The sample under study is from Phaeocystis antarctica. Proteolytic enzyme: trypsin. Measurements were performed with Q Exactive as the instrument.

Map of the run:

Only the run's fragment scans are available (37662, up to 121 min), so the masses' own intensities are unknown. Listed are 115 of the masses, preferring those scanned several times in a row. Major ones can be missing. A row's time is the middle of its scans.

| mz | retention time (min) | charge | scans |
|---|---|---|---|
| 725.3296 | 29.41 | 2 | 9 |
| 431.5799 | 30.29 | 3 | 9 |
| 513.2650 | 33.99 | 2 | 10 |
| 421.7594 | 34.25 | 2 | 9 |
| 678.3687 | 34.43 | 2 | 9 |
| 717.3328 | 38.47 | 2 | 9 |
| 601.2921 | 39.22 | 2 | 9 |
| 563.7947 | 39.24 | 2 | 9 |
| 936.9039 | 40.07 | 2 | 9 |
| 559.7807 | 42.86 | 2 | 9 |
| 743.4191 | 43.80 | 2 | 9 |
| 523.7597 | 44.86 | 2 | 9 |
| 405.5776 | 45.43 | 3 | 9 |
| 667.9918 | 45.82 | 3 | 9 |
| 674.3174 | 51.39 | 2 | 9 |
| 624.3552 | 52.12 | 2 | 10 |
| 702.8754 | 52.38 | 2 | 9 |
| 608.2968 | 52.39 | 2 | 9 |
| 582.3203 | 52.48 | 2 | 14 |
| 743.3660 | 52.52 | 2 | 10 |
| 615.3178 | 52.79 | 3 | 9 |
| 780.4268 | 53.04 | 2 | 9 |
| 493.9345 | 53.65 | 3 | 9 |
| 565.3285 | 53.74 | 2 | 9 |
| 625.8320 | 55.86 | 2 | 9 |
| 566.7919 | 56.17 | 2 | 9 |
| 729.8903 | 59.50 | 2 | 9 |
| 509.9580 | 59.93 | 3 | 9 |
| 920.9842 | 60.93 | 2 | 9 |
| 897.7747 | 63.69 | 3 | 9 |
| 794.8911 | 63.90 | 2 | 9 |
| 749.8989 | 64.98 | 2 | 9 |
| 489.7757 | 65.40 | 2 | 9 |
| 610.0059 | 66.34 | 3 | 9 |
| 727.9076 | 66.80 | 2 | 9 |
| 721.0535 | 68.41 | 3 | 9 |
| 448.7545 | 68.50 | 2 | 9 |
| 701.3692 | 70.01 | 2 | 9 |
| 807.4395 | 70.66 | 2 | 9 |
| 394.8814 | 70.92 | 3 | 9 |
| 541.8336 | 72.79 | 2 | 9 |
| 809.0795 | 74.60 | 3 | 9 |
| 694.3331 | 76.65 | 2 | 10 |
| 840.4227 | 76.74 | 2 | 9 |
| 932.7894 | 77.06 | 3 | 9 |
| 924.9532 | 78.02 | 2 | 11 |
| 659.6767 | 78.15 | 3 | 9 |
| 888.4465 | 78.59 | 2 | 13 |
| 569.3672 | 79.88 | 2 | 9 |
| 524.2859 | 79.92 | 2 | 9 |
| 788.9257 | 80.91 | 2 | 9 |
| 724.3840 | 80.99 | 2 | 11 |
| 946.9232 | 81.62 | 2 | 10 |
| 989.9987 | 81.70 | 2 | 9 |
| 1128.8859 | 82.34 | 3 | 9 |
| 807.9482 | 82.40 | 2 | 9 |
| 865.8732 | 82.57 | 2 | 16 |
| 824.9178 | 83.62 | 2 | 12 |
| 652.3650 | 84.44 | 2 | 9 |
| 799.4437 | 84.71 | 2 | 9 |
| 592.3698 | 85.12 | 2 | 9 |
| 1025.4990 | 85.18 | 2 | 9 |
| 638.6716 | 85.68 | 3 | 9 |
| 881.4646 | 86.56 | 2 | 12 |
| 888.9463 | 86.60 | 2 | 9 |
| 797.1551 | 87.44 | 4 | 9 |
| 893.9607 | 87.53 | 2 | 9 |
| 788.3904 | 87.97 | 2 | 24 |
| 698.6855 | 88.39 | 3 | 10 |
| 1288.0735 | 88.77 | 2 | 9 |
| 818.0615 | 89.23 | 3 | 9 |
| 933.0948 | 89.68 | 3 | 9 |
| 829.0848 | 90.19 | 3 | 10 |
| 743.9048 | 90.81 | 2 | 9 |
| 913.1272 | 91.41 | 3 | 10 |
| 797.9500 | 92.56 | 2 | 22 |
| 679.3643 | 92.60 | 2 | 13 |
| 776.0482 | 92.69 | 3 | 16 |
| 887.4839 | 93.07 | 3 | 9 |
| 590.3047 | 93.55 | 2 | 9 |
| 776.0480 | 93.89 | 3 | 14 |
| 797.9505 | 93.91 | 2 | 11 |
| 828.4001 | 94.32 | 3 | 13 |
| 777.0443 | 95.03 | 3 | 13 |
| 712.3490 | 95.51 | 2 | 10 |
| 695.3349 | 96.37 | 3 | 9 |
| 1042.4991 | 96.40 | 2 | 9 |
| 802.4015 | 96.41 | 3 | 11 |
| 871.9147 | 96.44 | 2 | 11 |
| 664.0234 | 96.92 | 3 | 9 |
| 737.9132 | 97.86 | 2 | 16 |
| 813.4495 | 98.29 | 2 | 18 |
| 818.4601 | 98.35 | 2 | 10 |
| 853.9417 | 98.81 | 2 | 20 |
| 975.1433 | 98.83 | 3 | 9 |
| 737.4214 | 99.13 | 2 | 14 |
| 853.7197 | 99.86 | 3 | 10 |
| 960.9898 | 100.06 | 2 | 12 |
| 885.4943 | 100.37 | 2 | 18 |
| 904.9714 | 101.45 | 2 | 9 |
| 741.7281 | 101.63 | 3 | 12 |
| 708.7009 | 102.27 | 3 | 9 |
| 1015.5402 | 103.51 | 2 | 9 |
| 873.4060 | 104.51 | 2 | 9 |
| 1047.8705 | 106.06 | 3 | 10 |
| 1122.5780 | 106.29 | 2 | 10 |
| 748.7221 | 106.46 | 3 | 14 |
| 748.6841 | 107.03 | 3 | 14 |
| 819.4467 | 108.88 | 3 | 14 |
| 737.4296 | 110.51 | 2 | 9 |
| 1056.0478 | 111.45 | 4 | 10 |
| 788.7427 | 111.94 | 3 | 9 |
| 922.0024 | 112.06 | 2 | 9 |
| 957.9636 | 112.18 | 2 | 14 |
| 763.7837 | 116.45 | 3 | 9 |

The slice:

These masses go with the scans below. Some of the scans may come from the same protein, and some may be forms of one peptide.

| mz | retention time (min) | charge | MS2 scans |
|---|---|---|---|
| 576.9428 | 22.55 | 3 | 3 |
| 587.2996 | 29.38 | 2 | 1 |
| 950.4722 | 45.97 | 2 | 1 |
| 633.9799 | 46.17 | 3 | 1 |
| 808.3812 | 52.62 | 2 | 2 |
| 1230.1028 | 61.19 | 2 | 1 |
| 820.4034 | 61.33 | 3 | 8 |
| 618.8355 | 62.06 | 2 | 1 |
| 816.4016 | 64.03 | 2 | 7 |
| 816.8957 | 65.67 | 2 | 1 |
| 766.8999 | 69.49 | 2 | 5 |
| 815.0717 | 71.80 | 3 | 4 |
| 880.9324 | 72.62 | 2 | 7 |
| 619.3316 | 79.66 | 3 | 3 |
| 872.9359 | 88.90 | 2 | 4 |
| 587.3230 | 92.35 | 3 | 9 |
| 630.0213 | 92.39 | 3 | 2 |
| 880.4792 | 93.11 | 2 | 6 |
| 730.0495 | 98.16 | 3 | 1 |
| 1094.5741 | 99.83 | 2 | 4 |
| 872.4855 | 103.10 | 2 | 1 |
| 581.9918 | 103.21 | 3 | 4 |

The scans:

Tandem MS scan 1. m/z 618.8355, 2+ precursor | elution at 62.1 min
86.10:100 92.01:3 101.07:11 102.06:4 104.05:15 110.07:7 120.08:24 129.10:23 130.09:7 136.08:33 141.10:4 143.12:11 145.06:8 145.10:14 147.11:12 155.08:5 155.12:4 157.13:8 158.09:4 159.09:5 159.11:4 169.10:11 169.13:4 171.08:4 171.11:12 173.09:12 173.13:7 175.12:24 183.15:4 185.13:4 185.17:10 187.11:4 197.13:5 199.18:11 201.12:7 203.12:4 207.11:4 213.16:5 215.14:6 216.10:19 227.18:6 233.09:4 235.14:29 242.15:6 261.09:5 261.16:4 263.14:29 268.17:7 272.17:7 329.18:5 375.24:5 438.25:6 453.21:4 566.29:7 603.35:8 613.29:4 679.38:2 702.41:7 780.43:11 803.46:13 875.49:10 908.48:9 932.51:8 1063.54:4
Peak labels: 86.10 is Imm-L/I; 136.08 is Imm-Y; 175.12 is y1; 216.10 is b3; 101.07 is Imm-Q; 780.43 is y6; 908.48 is y7; 145.06 is b2; 566.29 is y4; 242.15 is internal GAI; 329.18 is b4; 158.09 is y1-17; 453.21 is y3; 679.38 is y5
Peptide: SGAIQTILYDR, probability 0.99
From: LamG domain-containing protein (PANT1444_LOCUS3138, A0A7S0E362)

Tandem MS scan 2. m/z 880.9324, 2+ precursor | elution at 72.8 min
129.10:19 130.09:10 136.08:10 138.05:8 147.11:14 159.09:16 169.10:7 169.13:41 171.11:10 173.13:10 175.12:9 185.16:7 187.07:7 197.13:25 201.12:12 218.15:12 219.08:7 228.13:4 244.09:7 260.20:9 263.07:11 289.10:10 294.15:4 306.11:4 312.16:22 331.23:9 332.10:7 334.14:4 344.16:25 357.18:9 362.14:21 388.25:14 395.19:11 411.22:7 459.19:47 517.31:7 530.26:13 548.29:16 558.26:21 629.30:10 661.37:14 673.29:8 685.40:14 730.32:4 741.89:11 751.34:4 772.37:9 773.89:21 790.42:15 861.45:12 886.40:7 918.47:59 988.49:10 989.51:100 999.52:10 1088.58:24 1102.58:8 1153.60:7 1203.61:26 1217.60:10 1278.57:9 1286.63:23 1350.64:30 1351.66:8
Peak labels: 989.51 is y10; 918.47 is y9; 459.19 is internal DPVM[+15.9949]; 169.13 is internal PV-28; 1350.64 is y13; 1203.61 is y12; 197.13 is internal PV; 344.16 is internal PVM[+15.9949]; 1088.58 is y11; 312.16 is b3; 362.14 is internal VM[+15.9949]D; 558.26 is b5; 773.89 is y15^2; 129.10 is y1-18; 548.29 is y5; 790.42 is y7; 661.37 is y6; 388.25 is y4; 147.11 is y1; 530.26 is a5; 861.45 is y8; 741.89 is y15-64^2; 263.07 is internal M[+15.9949]D; 629.30 is internal PVM[+15.9949]DVA; 289.10 is internal C[+57.0215]GA; 171.11 is internal VA; 130.09 is y1-17; 331.23 is y3; 260.20 is y2; 772.37 is b7; 673.29 is b6; 411.22 is b4; 294.15 is b3-18; 228.13 is internal VAG
Peptide: VDPVM[+15.9949]DVAGAELC[+57.0215]GALK, probability 0.99
From: Glycerol-3-phosphate dehydrogenase [NAD(+)] (PANT1444_LOCUS14174, A0A7S0EYM2)

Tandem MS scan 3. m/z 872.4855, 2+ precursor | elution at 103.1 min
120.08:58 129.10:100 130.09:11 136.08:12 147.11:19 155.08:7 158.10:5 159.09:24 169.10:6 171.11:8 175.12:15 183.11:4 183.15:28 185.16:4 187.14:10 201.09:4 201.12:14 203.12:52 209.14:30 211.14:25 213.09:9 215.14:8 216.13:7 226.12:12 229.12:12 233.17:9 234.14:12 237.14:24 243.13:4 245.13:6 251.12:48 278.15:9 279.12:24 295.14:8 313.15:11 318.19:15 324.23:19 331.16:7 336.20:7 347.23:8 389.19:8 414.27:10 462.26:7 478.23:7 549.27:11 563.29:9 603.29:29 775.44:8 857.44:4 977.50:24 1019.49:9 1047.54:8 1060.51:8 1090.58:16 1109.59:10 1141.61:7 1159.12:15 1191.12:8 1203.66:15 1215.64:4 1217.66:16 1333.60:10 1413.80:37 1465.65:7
Peak labels: 129.10 is y1-18; 1413.80 is y13; 977.50 is y9; 147.11 is y1; 1090.58 is y10; 1203.66 is y11; 130.09 is y1-17; 313.15 is b3-18; 549.27 is y5; 278.15 is y2; 775.44 is y7; 389.19 is y3-18; 478.23 is y4; 331.16 is b3
Peptide: DSKPILISDLLAAEMK, probability 0.99
From: Glycerol-3-phosphate dehydrogenase [NAD(+)] (PANT1444_LOCUS14174, A0A7S0EYM2)

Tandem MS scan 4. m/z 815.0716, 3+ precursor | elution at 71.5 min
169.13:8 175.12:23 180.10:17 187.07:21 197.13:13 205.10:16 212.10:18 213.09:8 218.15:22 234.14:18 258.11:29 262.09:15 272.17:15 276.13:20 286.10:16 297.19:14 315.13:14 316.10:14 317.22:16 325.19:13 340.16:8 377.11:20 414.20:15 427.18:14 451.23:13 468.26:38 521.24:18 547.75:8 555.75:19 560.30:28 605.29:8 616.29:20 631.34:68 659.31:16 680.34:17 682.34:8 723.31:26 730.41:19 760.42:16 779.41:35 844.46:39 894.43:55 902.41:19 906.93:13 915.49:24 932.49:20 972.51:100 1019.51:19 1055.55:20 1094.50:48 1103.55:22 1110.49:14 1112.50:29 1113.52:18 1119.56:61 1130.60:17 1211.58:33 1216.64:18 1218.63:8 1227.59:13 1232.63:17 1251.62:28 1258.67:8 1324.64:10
Peak labels: 972.51 is y10; 631.34 is y6; 1119.56 is y11; 894.43 is b9; 1094.50 is b11-18; 844.46 is y8; 468.26 is b5; 779.41 is b8; 1211.58 is b12; 1112.50 is b11; 560.30 is y5; 915.49 is y9; 218.15 is y2; 1055.55 is y11-64; 730.41 is y7; 1113.52 is b22^2; 212.10 is internal PN; 680.34 is b7; 1232.63 is y12; 317.22 is y3; 414.20 is internal VANE; 427.18 is internal PDVD; 315.13 is internal ANE; 906.93 is b18^2; 451.23 is b5-17; 213.09 is internal PD; 547.75 is b11-18^2; 340.16 is internal GPNA
Peptide: KGPNAPDVDMSVLM[+15.9949]GANVANEVAK, probability 0.95
From: Glycerol-3-phosphate dehydrogenase [NAD(+)] (PANT1444_LOCUS14174, A0A7S0EYM2)

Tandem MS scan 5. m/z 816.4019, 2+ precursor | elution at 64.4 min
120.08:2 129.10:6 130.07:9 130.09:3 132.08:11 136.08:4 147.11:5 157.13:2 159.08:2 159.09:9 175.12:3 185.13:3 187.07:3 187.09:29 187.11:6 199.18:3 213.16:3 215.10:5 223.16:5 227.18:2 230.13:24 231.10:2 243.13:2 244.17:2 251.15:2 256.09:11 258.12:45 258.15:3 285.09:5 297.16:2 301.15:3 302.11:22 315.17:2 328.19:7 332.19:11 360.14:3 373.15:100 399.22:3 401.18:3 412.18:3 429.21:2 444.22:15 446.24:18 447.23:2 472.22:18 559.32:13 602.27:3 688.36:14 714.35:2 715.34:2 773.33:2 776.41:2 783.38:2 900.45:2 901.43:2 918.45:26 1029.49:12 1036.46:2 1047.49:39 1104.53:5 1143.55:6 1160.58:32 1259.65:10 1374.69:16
Peak labels: 373.15 is b3; 258.12 is b2; 1047.49 is y9; 1160.58 is y10; 918.45 is y8; 230.13 is a2; 302.11 is internal WD; 446.24 is y4; 472.22 is b4; 1374.69 is y12; 444.22 is a4; 688.36 is y6; 559.32 is y5; 1029.49 is y9-18; 332.19 is y3; 1259.65 is y11; 159.09 is Imm-W; 328.19 is internal DVI; 129.10 is y1-18; 187.11 is internal DV-28; 1143.55 is y10-17; 147.11 is y1; 215.10 is internal DV; 213.16 is internal VI; 360.14 is internal ETE; 258.15 is y2-17; 130.09 is y1-17; 401.18 is internal WDV; 429.21 is y4-17; 901.43 is y8-17; 243.13 is internal IE; 315.17 is y3-17; 900.45 is y8-18; 231.10 is internal ET; 714.35 is b6
Peptide: AWDVIETEELNGQK, probability 0.99
From: Glycerol-3-phosphate dehydrogenase [NAD(+)] (PANT1444_LOCUS14174, A0A7S0EYM2)

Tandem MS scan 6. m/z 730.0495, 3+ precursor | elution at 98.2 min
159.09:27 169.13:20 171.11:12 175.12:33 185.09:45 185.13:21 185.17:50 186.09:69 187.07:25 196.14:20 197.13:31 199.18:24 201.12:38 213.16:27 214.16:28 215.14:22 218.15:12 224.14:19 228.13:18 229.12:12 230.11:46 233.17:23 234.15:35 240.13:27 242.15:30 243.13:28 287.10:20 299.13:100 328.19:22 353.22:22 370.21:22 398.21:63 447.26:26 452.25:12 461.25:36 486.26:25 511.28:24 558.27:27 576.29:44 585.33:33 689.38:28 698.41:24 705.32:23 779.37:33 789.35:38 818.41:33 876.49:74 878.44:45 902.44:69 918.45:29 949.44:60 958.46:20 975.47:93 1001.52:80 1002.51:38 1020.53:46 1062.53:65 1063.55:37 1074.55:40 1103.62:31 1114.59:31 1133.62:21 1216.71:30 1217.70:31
Peak labels: 975.47 is y9; 1001.52 is b9; 902.44 is b8; 576.29 is y5; 1074.55 is y10; 789.35 is b7; 234.15 is y2; 1114.59 is b10; 918.45 is y8; 689.38 is y6; 447.26 is y4; 486.26 is internal IKDE; 958.46 is y9-17; 287.10 is internal GND
Peptide: STDIKDEIVLVGNDIENVSK, probability 0.99
From: Large ribosomal subunit protein uL6 alpha-beta domain-containing protein (PANT1444_LOCUS13911, A0A7S0HTH0)

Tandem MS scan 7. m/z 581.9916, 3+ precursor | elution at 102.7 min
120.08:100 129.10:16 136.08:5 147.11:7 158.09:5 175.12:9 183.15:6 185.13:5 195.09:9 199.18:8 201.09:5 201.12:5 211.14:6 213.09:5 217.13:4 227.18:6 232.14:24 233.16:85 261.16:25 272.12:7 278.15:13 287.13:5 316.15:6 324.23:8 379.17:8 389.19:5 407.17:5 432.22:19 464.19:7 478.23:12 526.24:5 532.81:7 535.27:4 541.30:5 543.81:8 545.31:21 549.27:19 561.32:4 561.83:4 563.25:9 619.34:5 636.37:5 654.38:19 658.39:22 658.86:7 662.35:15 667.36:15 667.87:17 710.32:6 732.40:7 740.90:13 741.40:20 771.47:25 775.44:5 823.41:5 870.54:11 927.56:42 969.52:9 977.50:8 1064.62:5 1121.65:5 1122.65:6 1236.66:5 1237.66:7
Same neutral mass as scan 3, in a different charge state and at about the same time. The peaks in common include scan 3's y1, y2, y4, y5, y7 and y9.
Peak labels: 654.38 is b6; 549.27 is y5; 129.10 is y1-18; 662.35 is y6; 278.15 is y2; 478.23 is y4; 969.52 is b9; 977.50 is y9; 147.11 is y1; 775.44 is y7; 389.19 is y3-18; 636.37 is b6-18
Peptide: DSKPILISDLLAAEMK, probability 0.99
From: Glycerol-3-phosphate dehydrogenase [NAD(+)] (PANT1444_LOCUS14174, A0A7S0EYM2)

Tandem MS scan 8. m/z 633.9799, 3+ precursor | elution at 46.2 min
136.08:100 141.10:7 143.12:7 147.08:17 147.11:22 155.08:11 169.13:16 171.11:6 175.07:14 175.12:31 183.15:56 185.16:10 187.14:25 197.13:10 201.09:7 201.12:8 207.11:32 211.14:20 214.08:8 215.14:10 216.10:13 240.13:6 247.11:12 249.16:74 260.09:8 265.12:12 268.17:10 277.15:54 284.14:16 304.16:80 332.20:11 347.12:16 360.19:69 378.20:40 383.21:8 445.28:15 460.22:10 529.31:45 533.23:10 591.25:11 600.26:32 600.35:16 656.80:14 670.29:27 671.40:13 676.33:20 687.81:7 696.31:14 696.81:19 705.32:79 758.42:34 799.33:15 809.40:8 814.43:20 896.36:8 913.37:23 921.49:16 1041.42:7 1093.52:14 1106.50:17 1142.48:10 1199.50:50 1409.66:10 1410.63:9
Peak labels: 136.08 is Imm-Y; 304.16 is y2; 705.32 is y12^2; 249.16 is a2; 360.19 is b3-18; 183.15 is internal IP-28; 277.15 is b2; 1199.50 is y10; 378.20 is b3; 600.26 is y10^2; 175.12 is y1; 670.29 is y5; 187.14 is internal TI-28; 913.37 is y7; 211.14 is internal IP; 696.81 is y12-17^2; 799.33 is y6; 656.80 is y11^2; 265.12 is internal YT; 247.11 is internal YT-18; 591.25 is y10-18^2; 268.17 is internal PIG; 533.23 is y4; 1142.48 is y9; 197.13 is internal TI-18; 215.14 is internal TI; 896.36 is y7-17; 1041.42 is y8; 143.12 is internal IG-28; 171.11 is internal IG
Peptide: LYTIPIGTQNEHNDER, probability 0.99
From: Uncharacterized protein (PANT1444_LOCUS1888, A0A7S0HAM3)
Apparently also in the isolation window: SSGDYSAAPWVK, 2+, precursor 634.30. Ions: 147.11 is y1; 175.07 is b2; 347.12 is b4; 529.31 is y4; 600.35 is y5; 758.42 is y7; 921.49 is y8

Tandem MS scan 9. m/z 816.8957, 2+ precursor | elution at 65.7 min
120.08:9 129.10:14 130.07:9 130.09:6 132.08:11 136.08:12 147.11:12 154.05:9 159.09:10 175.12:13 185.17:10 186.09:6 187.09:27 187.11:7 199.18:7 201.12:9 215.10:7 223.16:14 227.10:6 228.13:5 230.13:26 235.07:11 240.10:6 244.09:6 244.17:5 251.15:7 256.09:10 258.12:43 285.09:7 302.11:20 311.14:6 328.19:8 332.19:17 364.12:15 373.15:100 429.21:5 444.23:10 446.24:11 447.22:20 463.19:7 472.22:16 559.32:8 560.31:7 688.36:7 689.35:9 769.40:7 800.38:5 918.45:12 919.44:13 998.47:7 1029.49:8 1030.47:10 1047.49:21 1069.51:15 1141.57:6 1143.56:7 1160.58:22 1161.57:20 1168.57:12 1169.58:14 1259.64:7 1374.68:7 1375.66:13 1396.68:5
Peak labels: 373.15 is b3; 258.12 is b2; 230.13 is a2; 1160.58 is y10; 1047.49 is y9; 302.11 is internal WD; 332.19 is y3; 472.22 is b4; 129.10 is y1-18; 918.45 is y8; 147.11 is y1; 446.24 is y4; 444.23 is a4; 159.09 is Imm-W; 1030.47 is y9-17; 328.19 is internal DVI; 559.32 is y5; 1029.49 is y9-18; 187.11 is internal DV-28; 1259.64 is y11; 1143.56 is y10-17; 688.36 is y6; 1374.68 is y12; 215.10 is internal DV; 186.09 is internal GQ; 130.09 is y1-17; 800.38 is y7-17; 228.13 is internal LN; 429.21 is y4-17
Peptide: AWDVIETEELNGQK isolated at M+1, probability 0.50; alternatively AWDVIETEELN[+0.9840]GQK, probability 0.20
From: Glycerol-3-phosphate dehydrogenase [NAD(+)] (PANT1444_LOCUS14174, A0A7S0EYM2), if the peptide is right

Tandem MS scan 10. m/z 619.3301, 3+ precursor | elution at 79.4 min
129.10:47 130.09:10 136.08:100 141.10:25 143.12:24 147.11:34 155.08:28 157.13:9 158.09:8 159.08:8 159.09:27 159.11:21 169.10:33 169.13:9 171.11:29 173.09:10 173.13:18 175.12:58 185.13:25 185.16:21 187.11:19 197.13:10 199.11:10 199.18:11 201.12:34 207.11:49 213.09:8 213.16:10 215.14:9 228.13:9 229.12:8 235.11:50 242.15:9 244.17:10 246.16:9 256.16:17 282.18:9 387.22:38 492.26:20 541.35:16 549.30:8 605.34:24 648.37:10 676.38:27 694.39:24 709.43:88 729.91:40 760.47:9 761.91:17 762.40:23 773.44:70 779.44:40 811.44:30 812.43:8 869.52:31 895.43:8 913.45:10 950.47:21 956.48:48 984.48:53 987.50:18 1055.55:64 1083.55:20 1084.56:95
Peak labels: no assignments
Peptide: unassigned

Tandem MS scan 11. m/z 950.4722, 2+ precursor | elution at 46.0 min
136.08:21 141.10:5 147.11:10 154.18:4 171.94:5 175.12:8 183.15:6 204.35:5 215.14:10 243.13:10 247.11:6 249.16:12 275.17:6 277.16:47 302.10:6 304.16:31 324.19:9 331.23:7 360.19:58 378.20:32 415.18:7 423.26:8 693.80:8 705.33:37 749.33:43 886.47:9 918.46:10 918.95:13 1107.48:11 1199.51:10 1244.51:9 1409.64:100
The same neutral mass as scan 8, in a different charge state and at about the same time. The peaks in common include that scan's b2, b3, y1, y2, y10 and y12^2.
Peak labels: 1409.64 is y12; 360.19 is b3-18; 277.16 is b2; 705.33 is y12^2; 378.20 is b3; 304.16 is y2; 136.08 is Imm-Y; 249.16 is a2; 215.14 is internal TI; 1199.51 is y10; 175.12 is y1
Peptide: LYTIPIGTQNEHNDER, probability 0.90
From: Uncharacterized protein (PANT1444_LOCUS1888, A0A7S0HAM3)

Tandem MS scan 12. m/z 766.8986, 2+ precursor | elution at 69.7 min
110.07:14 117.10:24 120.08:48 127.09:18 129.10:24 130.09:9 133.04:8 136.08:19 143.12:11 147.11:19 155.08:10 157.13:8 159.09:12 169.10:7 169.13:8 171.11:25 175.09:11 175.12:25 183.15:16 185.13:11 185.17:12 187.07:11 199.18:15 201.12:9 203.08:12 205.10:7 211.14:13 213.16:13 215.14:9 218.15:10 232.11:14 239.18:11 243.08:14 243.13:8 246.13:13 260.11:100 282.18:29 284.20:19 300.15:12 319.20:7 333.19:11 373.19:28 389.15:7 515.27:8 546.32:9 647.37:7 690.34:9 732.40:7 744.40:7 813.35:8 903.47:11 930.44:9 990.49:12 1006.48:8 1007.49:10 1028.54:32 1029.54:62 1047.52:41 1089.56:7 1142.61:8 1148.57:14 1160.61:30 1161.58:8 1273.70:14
Peak labels: 260.11 is b2; 1047.52 is y11; 1160.61 is y12; 373.19 is b3; 129.10 is y1-18; 284.20 is internal IIG; 147.11 is y1; 232.11 is a2; 1273.70 is y13; 159.09 is Imm-W; 903.47 is y9; 218.15 is y2; 546.32 is y6; 201.12 is y2-17; 130.09 is y1-17; 133.04 is Imm-C(cam); 732.40 is y7
Peptide: VC[+57.0215]IIGSGNWGSAIAK, probability 0.99
From: Glycerol-3-phosphate dehydrogenase [NAD(+)] (PANT1444_LOCUS14174, A0A7S0EYM2)

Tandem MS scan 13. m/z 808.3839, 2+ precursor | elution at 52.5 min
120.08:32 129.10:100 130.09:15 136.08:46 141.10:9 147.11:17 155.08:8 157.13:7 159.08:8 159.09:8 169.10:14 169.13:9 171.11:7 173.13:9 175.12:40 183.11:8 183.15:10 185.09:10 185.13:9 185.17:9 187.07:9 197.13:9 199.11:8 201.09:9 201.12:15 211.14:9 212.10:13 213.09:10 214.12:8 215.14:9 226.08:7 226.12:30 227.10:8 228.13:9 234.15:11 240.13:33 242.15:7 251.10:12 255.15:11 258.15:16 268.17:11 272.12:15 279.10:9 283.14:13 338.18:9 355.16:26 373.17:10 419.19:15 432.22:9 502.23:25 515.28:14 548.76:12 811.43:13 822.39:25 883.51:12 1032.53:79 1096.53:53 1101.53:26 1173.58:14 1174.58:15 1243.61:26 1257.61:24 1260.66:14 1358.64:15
Peak labels: 1032.53 is y8-64; 1096.53 is y8; 136.08 is Imm-Y; 175.12 is y1; 240.13 is b2-18; 120.08 is Imm-F; 1243.61 is y9; 355.16 is b3-18; 822.39 is y6-64; 502.23 is b4-18; 258.15 is b2; 1358.64 is y10; 548.76 is y8^2; 373.17 is b3; 338.18 is y2
Peptide: EKDFPLM[+15.9949]C[+57.0215]QIYR, probability 0.90
From: Glycerol-3-phosphate dehydrogenase [NAD(+)] (PANT1444_LOCUS14174, A0A7S0EYM2)

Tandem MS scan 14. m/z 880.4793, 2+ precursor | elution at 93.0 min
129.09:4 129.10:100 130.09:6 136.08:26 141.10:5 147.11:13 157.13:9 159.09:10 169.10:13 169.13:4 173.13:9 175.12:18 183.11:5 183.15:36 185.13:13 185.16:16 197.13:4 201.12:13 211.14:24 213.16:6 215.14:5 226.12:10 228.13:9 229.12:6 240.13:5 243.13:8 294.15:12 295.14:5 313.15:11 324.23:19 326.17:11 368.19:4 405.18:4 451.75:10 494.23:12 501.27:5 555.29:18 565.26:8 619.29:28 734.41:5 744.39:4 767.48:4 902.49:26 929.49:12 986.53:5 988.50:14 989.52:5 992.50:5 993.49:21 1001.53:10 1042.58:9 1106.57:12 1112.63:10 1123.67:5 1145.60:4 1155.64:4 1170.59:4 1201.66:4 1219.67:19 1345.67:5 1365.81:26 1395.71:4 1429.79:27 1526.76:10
Against scan 3, the neutral mass is about 15.99 Da heavier. The peaks in common include scan 3's y1. Moved by the same mass: that scan's y2 to 294.15, y4 to 494.23, y5 to 565.26, y9 to 993.49, y10 to 1106.57.
Peak labels: 129.10 is y1-18; 1429.79 is y13; 993.49 is y9; 1219.67 is y11; 147.11 is y1; 494.23 is y4; 294.15 is y2; 1106.57 is y10; 929.49 is y9-64; 313.15 is b3-18; 1042.58 is y10-64; 565.26 is y5; 130.09 is y1-17; 501.27 is y5-64; 405.18 is y3-18; 767.48 is b7; 1201.66 is y11-18
Peptide: DSKPILISDLLAAEM[+15.9949]K, probability 0.99
From: Glycerol-3-phosphate dehydrogenase [NAD(+)] (PANT1444_LOCUS14174, A0A7S0EYM2)

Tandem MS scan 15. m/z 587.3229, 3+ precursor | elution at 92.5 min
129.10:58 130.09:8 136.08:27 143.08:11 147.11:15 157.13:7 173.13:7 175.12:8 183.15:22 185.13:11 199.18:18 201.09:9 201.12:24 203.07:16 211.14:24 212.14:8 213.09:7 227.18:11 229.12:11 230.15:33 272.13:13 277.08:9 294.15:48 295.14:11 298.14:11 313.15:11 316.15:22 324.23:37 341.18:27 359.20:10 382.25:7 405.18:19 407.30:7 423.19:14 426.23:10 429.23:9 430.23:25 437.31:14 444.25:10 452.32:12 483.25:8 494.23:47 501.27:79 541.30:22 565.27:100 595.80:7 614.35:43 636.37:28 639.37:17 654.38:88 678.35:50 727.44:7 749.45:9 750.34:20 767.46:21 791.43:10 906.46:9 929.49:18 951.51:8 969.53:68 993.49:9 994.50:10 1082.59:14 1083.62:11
Same neutral mass as scan 14, at another charge and at about the same time. Shared peaks include scan 14's b7, y1, y2, y4, y5 and y9.
Peak labels: 565.27 is y5; 654.38 is b6; 501.27 is y5-64; 969.53 is b9; 129.10 is y1-18; 678.35 is y6; 294.15 is y2; 494.23 is y4; 614.35 is y6-64; 324.23 is internal PIL; 230.15 is y2-64; 636.37 is b6-18; 430.23 is y4-64; 201.12 is internal IS; 211.14 is internal PI; 316.15 is internal ISD; 541.30 is b5; 183.15 is internal PI-28; 767.46 is b7; 405.18 is y3-18; 199.18 is internal IL-28; 929.49 is y9-64; 639.37 is internal PILISD; 203.07 is b2; 147.11 is y1; 437.31 is internal PILI; 423.19 is y3; 272.13 is internal AAE; 452.32 is internal KPIL; 185.13 is internal LA; 229.12 is internal DL; 227.18 is internal IL; 143.08 is internal AA; 298.14 is internal ISD-18; 313.15 is b3-18; 359.20 is y3-64; 994.50 is y9 isotope; 791.43 is y7; 993.49 is y9; 429.23 is internal LISD; 749.45 is b7-18; 906.46 is y8; 201.09 is internal AE; 277.08 is internal EM[+15.9949]; 951.51 is b9-18; 130.09 is y1-17; 727.44 is y7-64; 157.13 is internal LA-28; 173.13 is internal IS-28
Peptide: DSKPILISDLLAAEM[+15.9949]K, probability 0.99
From: Glycerol-3-phosphate dehydrogenase [NAD(+)] (PANT1444_LOCUS14174, A0A7S0EYM2)

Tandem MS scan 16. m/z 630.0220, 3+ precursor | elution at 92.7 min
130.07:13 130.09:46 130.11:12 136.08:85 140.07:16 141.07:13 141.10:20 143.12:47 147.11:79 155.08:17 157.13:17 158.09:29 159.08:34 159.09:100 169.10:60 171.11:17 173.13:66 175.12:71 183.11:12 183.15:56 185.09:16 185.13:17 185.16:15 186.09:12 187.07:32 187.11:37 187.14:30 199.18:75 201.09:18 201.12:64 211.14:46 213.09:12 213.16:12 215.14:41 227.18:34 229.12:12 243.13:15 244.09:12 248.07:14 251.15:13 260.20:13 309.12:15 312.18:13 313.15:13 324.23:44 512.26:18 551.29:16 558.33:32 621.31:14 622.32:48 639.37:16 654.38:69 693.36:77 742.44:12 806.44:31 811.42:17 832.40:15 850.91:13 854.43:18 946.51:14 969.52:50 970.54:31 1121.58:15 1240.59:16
Relative to scan 15, this peptide measures about 128.10 Da heavier. Recurring here: that scan's b6, b9 and y1. Shifted by that mass: that scan's y3 to 551.29 (y4 here), y4 to 622.32 (y5 here), y5 to 693.36 (y6 here), y6 to 806.44 (y7 here), y9 to 1121.58 (y10 here).
Peak labels: 147.11 is y1; 693.36 is y6; 654.38 is b6; 969.52 is b9; 622.32 is y5; 130.09 is y1-17; 324.23 is internal PIL; 806.44 is y7; 551.29 is y4; 639.37 is internal PILISD; 1121.58 is y10; 313.15 is b3-18
Peptide: DSKPILISDLLAAEM[+15.9949]KK, probability 0.99
From: Glycerol-3-phosphate dehydrogenase [NAD(+)] (PANT1444_LOCUS14174, A0A7S0EYM2)

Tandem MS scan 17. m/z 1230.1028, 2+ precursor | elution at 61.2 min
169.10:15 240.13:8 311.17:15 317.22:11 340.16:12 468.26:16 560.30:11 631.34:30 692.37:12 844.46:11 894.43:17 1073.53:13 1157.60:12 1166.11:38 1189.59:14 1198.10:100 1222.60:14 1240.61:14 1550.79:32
Compared with scan 4, the neutral mass is about 16.00 Da heavier. The peaks in common include that scan's b5, b9, y3, y5, y6 and y8.
Peak labels: 1198.10 is precursor-64^2; 631.34 is y6; 894.43 is b9; 468.26 is b5; 169.10 is b2-17; 340.16 is internal GPNA; 560.30 is y5; 844.46 is y8; 317.22 is y3
Peptide: KGPNAPDVDM[+15.9949]SVLM[+15.9949]GANVANEVAK, probability 0.90
From: Glycerol-3-phosphate dehydrogenase [NAD(+)] (PANT1444_LOCUS14174, A0A7S0EYM2)

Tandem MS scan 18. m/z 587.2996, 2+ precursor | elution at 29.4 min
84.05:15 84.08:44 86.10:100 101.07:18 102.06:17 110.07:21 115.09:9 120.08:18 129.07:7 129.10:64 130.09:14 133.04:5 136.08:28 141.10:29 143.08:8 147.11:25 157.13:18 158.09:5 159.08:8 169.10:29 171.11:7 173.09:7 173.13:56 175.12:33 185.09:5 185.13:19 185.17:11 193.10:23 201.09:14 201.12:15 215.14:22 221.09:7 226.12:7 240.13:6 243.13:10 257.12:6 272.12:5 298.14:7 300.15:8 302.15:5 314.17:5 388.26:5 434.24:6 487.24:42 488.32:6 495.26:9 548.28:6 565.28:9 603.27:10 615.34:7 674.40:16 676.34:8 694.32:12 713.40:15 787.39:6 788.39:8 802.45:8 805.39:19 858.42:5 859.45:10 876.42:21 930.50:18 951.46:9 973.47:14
Peak labels: 86.10 is Imm-L/I; 175.12 is y1; 185.13 is b2; 157.13 is a2; 102.06 is Imm-E; 84.05 is Imm-E-18; 603.27 is y5; 788.39 is y7 isotope; 787.39 is y7; 858.42 is y8; 158.09 is y1-17; 314.17 is b3
Peptide: LAEALAPSEDR isolated at M+2, probability 0.45
From: Vacuolar protein sorting-associated protein 54 (PANT1444_LOCUS10399, A0A7S0HPJ8), if the peptide is right

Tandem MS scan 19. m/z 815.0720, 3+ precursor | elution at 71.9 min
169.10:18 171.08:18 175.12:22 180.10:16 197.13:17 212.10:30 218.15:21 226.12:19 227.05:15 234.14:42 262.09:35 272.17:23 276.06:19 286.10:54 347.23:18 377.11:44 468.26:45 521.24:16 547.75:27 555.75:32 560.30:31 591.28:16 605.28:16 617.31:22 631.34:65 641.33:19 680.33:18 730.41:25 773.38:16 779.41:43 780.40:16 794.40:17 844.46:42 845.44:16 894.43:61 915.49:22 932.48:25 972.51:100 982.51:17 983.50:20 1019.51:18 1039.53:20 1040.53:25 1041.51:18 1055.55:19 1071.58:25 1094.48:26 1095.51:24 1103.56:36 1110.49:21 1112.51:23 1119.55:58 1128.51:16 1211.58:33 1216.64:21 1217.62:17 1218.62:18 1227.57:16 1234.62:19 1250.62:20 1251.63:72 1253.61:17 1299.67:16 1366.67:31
Same precursor as scan 4 and at about the same time. A modification may sit on another residue here, which would move the fragments between the two sites. Shared peaks include that scan's b9, y2, y5, y6, y7, y8, y9 and y10.
Peak labels: 972.51 is y10; 631.34 is y6; 894.43 is b9; 468.26 is b5; 779.41 is b8; 844.46 is y8; 1103.56 is y11; 555.75 is b11-18^2; 560.30 is y5; 730.41 is y7; 915.49 is y9; 218.15 is y2; 1110.49 is b11-18; 1216.64 is y12; 226.12 is b5-17^2; 680.33 is b7; 169.10 is b2-17; 1227.57 is b12; 1128.51 is b11; 521.24 is b10^2; 605.28 is b12-18^2
Peptide: KGPNAPDVDM[+15.9949]SVLMGANVANEVAK, probability 0.98
From: Glycerol-3-phosphate dehydrogenase [NAD(+)] (PANT1444_LOCUS14174, A0A7S0EYM2)
Apparently also in the isolation window: TC[+57.0215]DPNGPLMMYISK, 2+, precursor 813.87. Ions: 234.14 is y2; 262.09 is b2; 347.23 is y3; 377.11 is b3; 982.51 is y8; 1039.53 is y9

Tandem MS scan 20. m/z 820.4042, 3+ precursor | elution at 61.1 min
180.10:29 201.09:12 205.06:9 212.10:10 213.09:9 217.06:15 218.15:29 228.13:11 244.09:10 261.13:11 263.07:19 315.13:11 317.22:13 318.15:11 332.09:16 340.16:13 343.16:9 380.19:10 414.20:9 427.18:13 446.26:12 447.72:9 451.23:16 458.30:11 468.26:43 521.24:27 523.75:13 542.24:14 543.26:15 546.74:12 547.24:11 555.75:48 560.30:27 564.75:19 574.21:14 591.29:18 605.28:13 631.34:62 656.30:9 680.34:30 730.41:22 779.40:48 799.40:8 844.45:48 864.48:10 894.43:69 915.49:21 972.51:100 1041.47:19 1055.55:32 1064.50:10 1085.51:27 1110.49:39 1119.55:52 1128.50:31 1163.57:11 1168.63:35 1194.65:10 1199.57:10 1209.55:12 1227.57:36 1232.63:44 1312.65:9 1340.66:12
The same neutral mass as scan 17, in a different charge state and at about the same time. Recurring here: that scan's b5, b9, y3, y5, y6 and y8.
Peak labels: 972.51 is y10; 894.43 is b9; 631.34 is y6; 1119.55 is y11; 844.45 is y8; 555.75 is b11-18^2; 779.40 is b8; 1232.63 is y12; 468.26 is b5; 1110.49 is b11-18; 1227.57 is b12; 1168.63 is y12-64; 1055.55 is y11-64; 1128.50 is b11; 680.34 is b7; 218.15 is y2; 521.24 is b10^2; 560.30 is y5; 730.41 is y7; 915.49 is y9; 564.75 is b11^2; 263.07 is internal DM[+15.9949]; 1041.47 is b10; 451.23 is b5-17; 574.21 is internal PDVDM[+15.9949]; 317.22 is y3; 605.28 is b12-18^2; 340.16 is internal GPNA; 427.18 is internal PDVD; 1209.55 is b12-18; 446.26 is y4; 1340.66 is b13; 315.13 is internal ANE; 318.15 is internal LM[+15.9949]G; 1163.57 is b12-64; 261.13 is internal LM[+15.9949]; 380.19 is b4-17; 1064.50 is b11-64; 244.09 is internal NE; 1199.57 is a12; 212.10 is internal PN; 1312.65 is a13; 213.09 is internal PD; 414.20 is internal VANE; 447.72 is b9^2; 343.16 is internal NEV; 205.06 is internal M[+15.9949]G
Peptide: KGPNAPDVDM[+15.9949]SVLM[+15.9949]GANVANEVAK, probability 0.99
From: Glycerol-3-phosphate dehydrogenase [NAD(+)] (PANT1444_LOCUS14174, A0A7S0EYM2)

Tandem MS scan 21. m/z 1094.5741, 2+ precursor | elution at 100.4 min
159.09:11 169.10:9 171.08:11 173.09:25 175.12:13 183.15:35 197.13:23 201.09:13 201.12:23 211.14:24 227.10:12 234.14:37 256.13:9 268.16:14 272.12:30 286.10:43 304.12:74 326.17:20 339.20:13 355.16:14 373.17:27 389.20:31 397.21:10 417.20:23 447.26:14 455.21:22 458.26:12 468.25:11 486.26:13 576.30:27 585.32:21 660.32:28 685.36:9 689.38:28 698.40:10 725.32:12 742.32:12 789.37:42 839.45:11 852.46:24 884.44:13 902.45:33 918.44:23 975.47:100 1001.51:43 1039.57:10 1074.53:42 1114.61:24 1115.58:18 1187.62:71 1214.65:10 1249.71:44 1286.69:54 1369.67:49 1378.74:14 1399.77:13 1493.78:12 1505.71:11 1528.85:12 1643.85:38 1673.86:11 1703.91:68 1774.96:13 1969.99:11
The same neutral mass as scan 6, at another charge, but 2 min later. Recurring here: that scan's b10, y2, y4, y5, y6, y8, y9 and y10.
Peak labels: 975.47 is y9; 304.12 is b3; 1187.62 is y11; 1286.69 is y12; 1001.51 is b9; 286.10 is b3-18; 1074.53 is y10; 789.37 is b7; 1643.85 is y15; 234.14 is y2; 902.45 is b8; 389.20 is a4; 689.38 is y6; 660.32 is b6; 576.30 is y5; 373.17 is internal KDE; 1114.61 is b10; 417.20 is b4; 918.44 is y8; 585.32 is y11-18^2; 355.16 is internal KDE-18; 447.26 is y4; 1399.77 is y13; 884.44 is b8-18; 458.26 is internal TDIK; 1528.85 is y14; 171.08 is b2-18
Peptide: STDIKDEIVLVGNDIENVSK, probability 0.99
From: Large ribosomal subunit protein uL6 alpha-beta domain-containing protein (PANT1444_LOCUS13911, A0A7S0HTH0)
Apparently also in the isolation window: LTAEAPLDEPITVVTYEVTK, 2+, precursor 1095.08. Ions: 486.26 is b5; 839.45 is y7; 1039.57 is y9; 1378.74 is y12; 1493.78 is y13; 1703.91 is y15; 1774.96 is y16

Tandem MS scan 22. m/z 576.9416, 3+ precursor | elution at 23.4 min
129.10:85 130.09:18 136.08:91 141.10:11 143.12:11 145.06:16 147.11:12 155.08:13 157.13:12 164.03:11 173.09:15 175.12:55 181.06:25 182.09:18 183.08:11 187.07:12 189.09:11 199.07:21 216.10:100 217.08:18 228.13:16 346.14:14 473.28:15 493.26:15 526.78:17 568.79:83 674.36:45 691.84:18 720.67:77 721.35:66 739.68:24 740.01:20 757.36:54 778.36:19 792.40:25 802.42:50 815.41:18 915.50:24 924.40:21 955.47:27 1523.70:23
Peak labels: 216.10 is b2; 175.12 is y1; 757.36 is y14^2; 802.42 is y7; 674.36 is y6; 915.50 is y8; 199.07 is b2-17; 691.84 is y13^2; 526.78 is y9^2; 473.28 is y4
Peptide: SQMGESGHLQSNAVQR, probability 0.99
From: Trafficking protein particle complex subunit 13 (PANT1444_LOCUS19569, A0A7S0I222)

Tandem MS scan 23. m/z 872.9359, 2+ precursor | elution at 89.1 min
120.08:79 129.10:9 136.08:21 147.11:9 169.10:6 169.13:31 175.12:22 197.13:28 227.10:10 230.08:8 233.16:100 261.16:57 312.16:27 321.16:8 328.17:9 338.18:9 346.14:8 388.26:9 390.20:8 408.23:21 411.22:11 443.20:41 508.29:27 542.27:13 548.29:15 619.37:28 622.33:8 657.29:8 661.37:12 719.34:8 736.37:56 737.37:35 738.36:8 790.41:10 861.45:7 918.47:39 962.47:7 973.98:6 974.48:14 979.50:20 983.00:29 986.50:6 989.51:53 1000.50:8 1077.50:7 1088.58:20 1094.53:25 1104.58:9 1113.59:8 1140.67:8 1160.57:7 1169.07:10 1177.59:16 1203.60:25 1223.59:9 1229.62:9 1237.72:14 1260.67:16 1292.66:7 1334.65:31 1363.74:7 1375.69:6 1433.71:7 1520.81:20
Against scan 2, the neutral mass is about 15.99 Da lighter. Recurring here: that scan's y5, y6, y7, y8, y9, y10, y11 and y12. Moved by the same mass: that scan's b5 to 542.27, b6 to 657.29, y13 to 1334.65.
Peak labels: 989.51 is y10; 443.20 is internal DPVM; 918.47 is y9; 1334.65 is y13; 312.16 is b3; 1203.60 is y12; 1088.58 is y11; 548.29 is y5; 542.27 is b5; 661.37 is y6; 411.22 is b4; 790.41 is y7; 328.17 is internal PVM; 388.26 is y4; 147.11 is y1; 129.10 is y1-18; 657.29 is b6; 346.14 is internal VMD; 1433.71 is y14; 861.45 is y8
Peptide: VDPVMDVAGAELC[+57.0215]GALK, probability 0.99
From: Glycerol-3-phosphate dehydrogenase [NAD(+)] (PANT1444_LOCUS14174, A0A7S0EYM2)

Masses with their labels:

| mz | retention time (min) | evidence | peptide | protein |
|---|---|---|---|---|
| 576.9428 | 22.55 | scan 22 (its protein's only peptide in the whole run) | SQMGESGHLQSNAVQR | Trafficking protein particle complex subunit 13 (A0A7S0I222) (rests on one peptide) |
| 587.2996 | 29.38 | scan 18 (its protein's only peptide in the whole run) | LAEALAPSEDR isolated at M+2 (only a guess) | Vacuolar protein sorting-associated protein 54 (A0A7S0HPJ8), if the peptide is right (rests on one peptide) |
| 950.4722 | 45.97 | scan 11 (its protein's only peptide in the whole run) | LYTIPIGTQNEHNDER | Uncharacterized protein (A0A7S0HAM3) (rests on one peptide) |
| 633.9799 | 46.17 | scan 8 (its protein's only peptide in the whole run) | LYTIPIGTQNEHNDER | Uncharacterized protein (A0A7S0HAM3) (rests on one peptide) |
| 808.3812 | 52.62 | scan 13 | EKDFPLM[+15.9949]C[+57.0215]QIYR | Glycerol-3-phosphate dehydrogenase [NAD(+)] (A0A7S0EYM2) |
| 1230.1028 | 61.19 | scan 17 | KGPNAPDVDM[+15.9949]SVLM[+15.9949]GANVANEVAK | Glycerol-3-phosphate dehydrogenase [NAD(+)] (A0A7S0EYM2) |
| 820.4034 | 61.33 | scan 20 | KGPNAPDVDM[+15.9949]SVLM[+15.9949]GANVANEVAK | Glycerol-3-phosphate dehydrogenase [NAD(+)] (A0A7S0EYM2) |
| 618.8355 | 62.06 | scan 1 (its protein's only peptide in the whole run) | SGAIQTILYDR | LamG domain-containing protein (A0A7S0E362) (rests on one peptide) |
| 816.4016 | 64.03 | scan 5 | AWDVIETEELNGQK | Glycerol-3-phosphate dehydrogenase [NAD(+)] (A0A7S0EYM2) |
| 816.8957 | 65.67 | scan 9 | AWDVIETEELNGQK isolated at M+1 (only a guess) | Glycerol-3-phosphate dehydrogenase [NAD(+)] (A0A7S0EYM2), if the peptide is right |
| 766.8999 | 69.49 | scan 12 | VC[+57.0215]IIGSGNWGSAIAK | Glycerol-3-phosphate dehydrogenase [NAD(+)] (A0A7S0EYM2) |
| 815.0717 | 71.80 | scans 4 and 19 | KGPNAPDVDM[+15.9949]SVLMGANVANEVAK | Glycerol-3-phosphate dehydrogenase [NAD(+)] (A0A7S0EYM2) |
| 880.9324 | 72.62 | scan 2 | VDPVM[+15.9949]DVAGAELC[+57.0215]GALK | Glycerol-3-phosphate dehydrogenase [NAD(+)] (A0A7S0EYM2) |
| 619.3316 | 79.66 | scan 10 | unknown | - |
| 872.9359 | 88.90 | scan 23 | VDPVMDVAGAELC[+57.0215]GALK | Glycerol-3-phosphate dehydrogenase [NAD(+)] (A0A7S0EYM2) |
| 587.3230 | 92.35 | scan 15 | DSKPILISDLLAAEM[+15.9949]K | Glycerol-3-phosphate dehydrogenase [NAD(+)] (A0A7S0EYM2) |
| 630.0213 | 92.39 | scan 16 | DSKPILISDLLAAEM[+15.9949]KK | Glycerol-3-phosphate dehydrogenase [NAD(+)] (A0A7S0EYM2) |
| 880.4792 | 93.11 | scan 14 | DSKPILISDLLAAEM[+15.9949]K | Glycerol-3-phosphate dehydrogenase [NAD(+)] (A0A7S0EYM2) |
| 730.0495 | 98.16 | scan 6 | STDIKDEIVLVGNDIENVSK | Large ribosomal subunit protein uL6 alpha-beta domain-containing protein (A0A7S0HTH0) |
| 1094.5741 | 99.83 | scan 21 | STDIKDEIVLVGNDIENVSK | Large ribosomal subunit protein uL6 alpha-beta domain-containing protein (A0A7S0HTH0) |
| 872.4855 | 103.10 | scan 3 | DSKPILISDLLAAEMK | Glycerol-3-phosphate dehydrogenase [NAD(+)] (A0A7S0EYM2) |
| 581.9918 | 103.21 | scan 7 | DSKPILISDLLAAEMK | Glycerol-3-phosphate dehydrogenase [NAD(+)] (A0A7S0EYM2) |

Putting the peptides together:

- Scans 2, 3, 4, 5, 7, 12, 13, 14, 15, 16, 17, 19, 20 and 23: 7 peptides of Glycerol-3-phosphate dehydrogenase [NAD(+)] (PANT1444_LOCUS14174, A0A7S0EYM2). These scans cover residues 33-47, 152-191, 221-237, 320-333 and 353-364 of its 380 residues. Scan 9 may belong here too.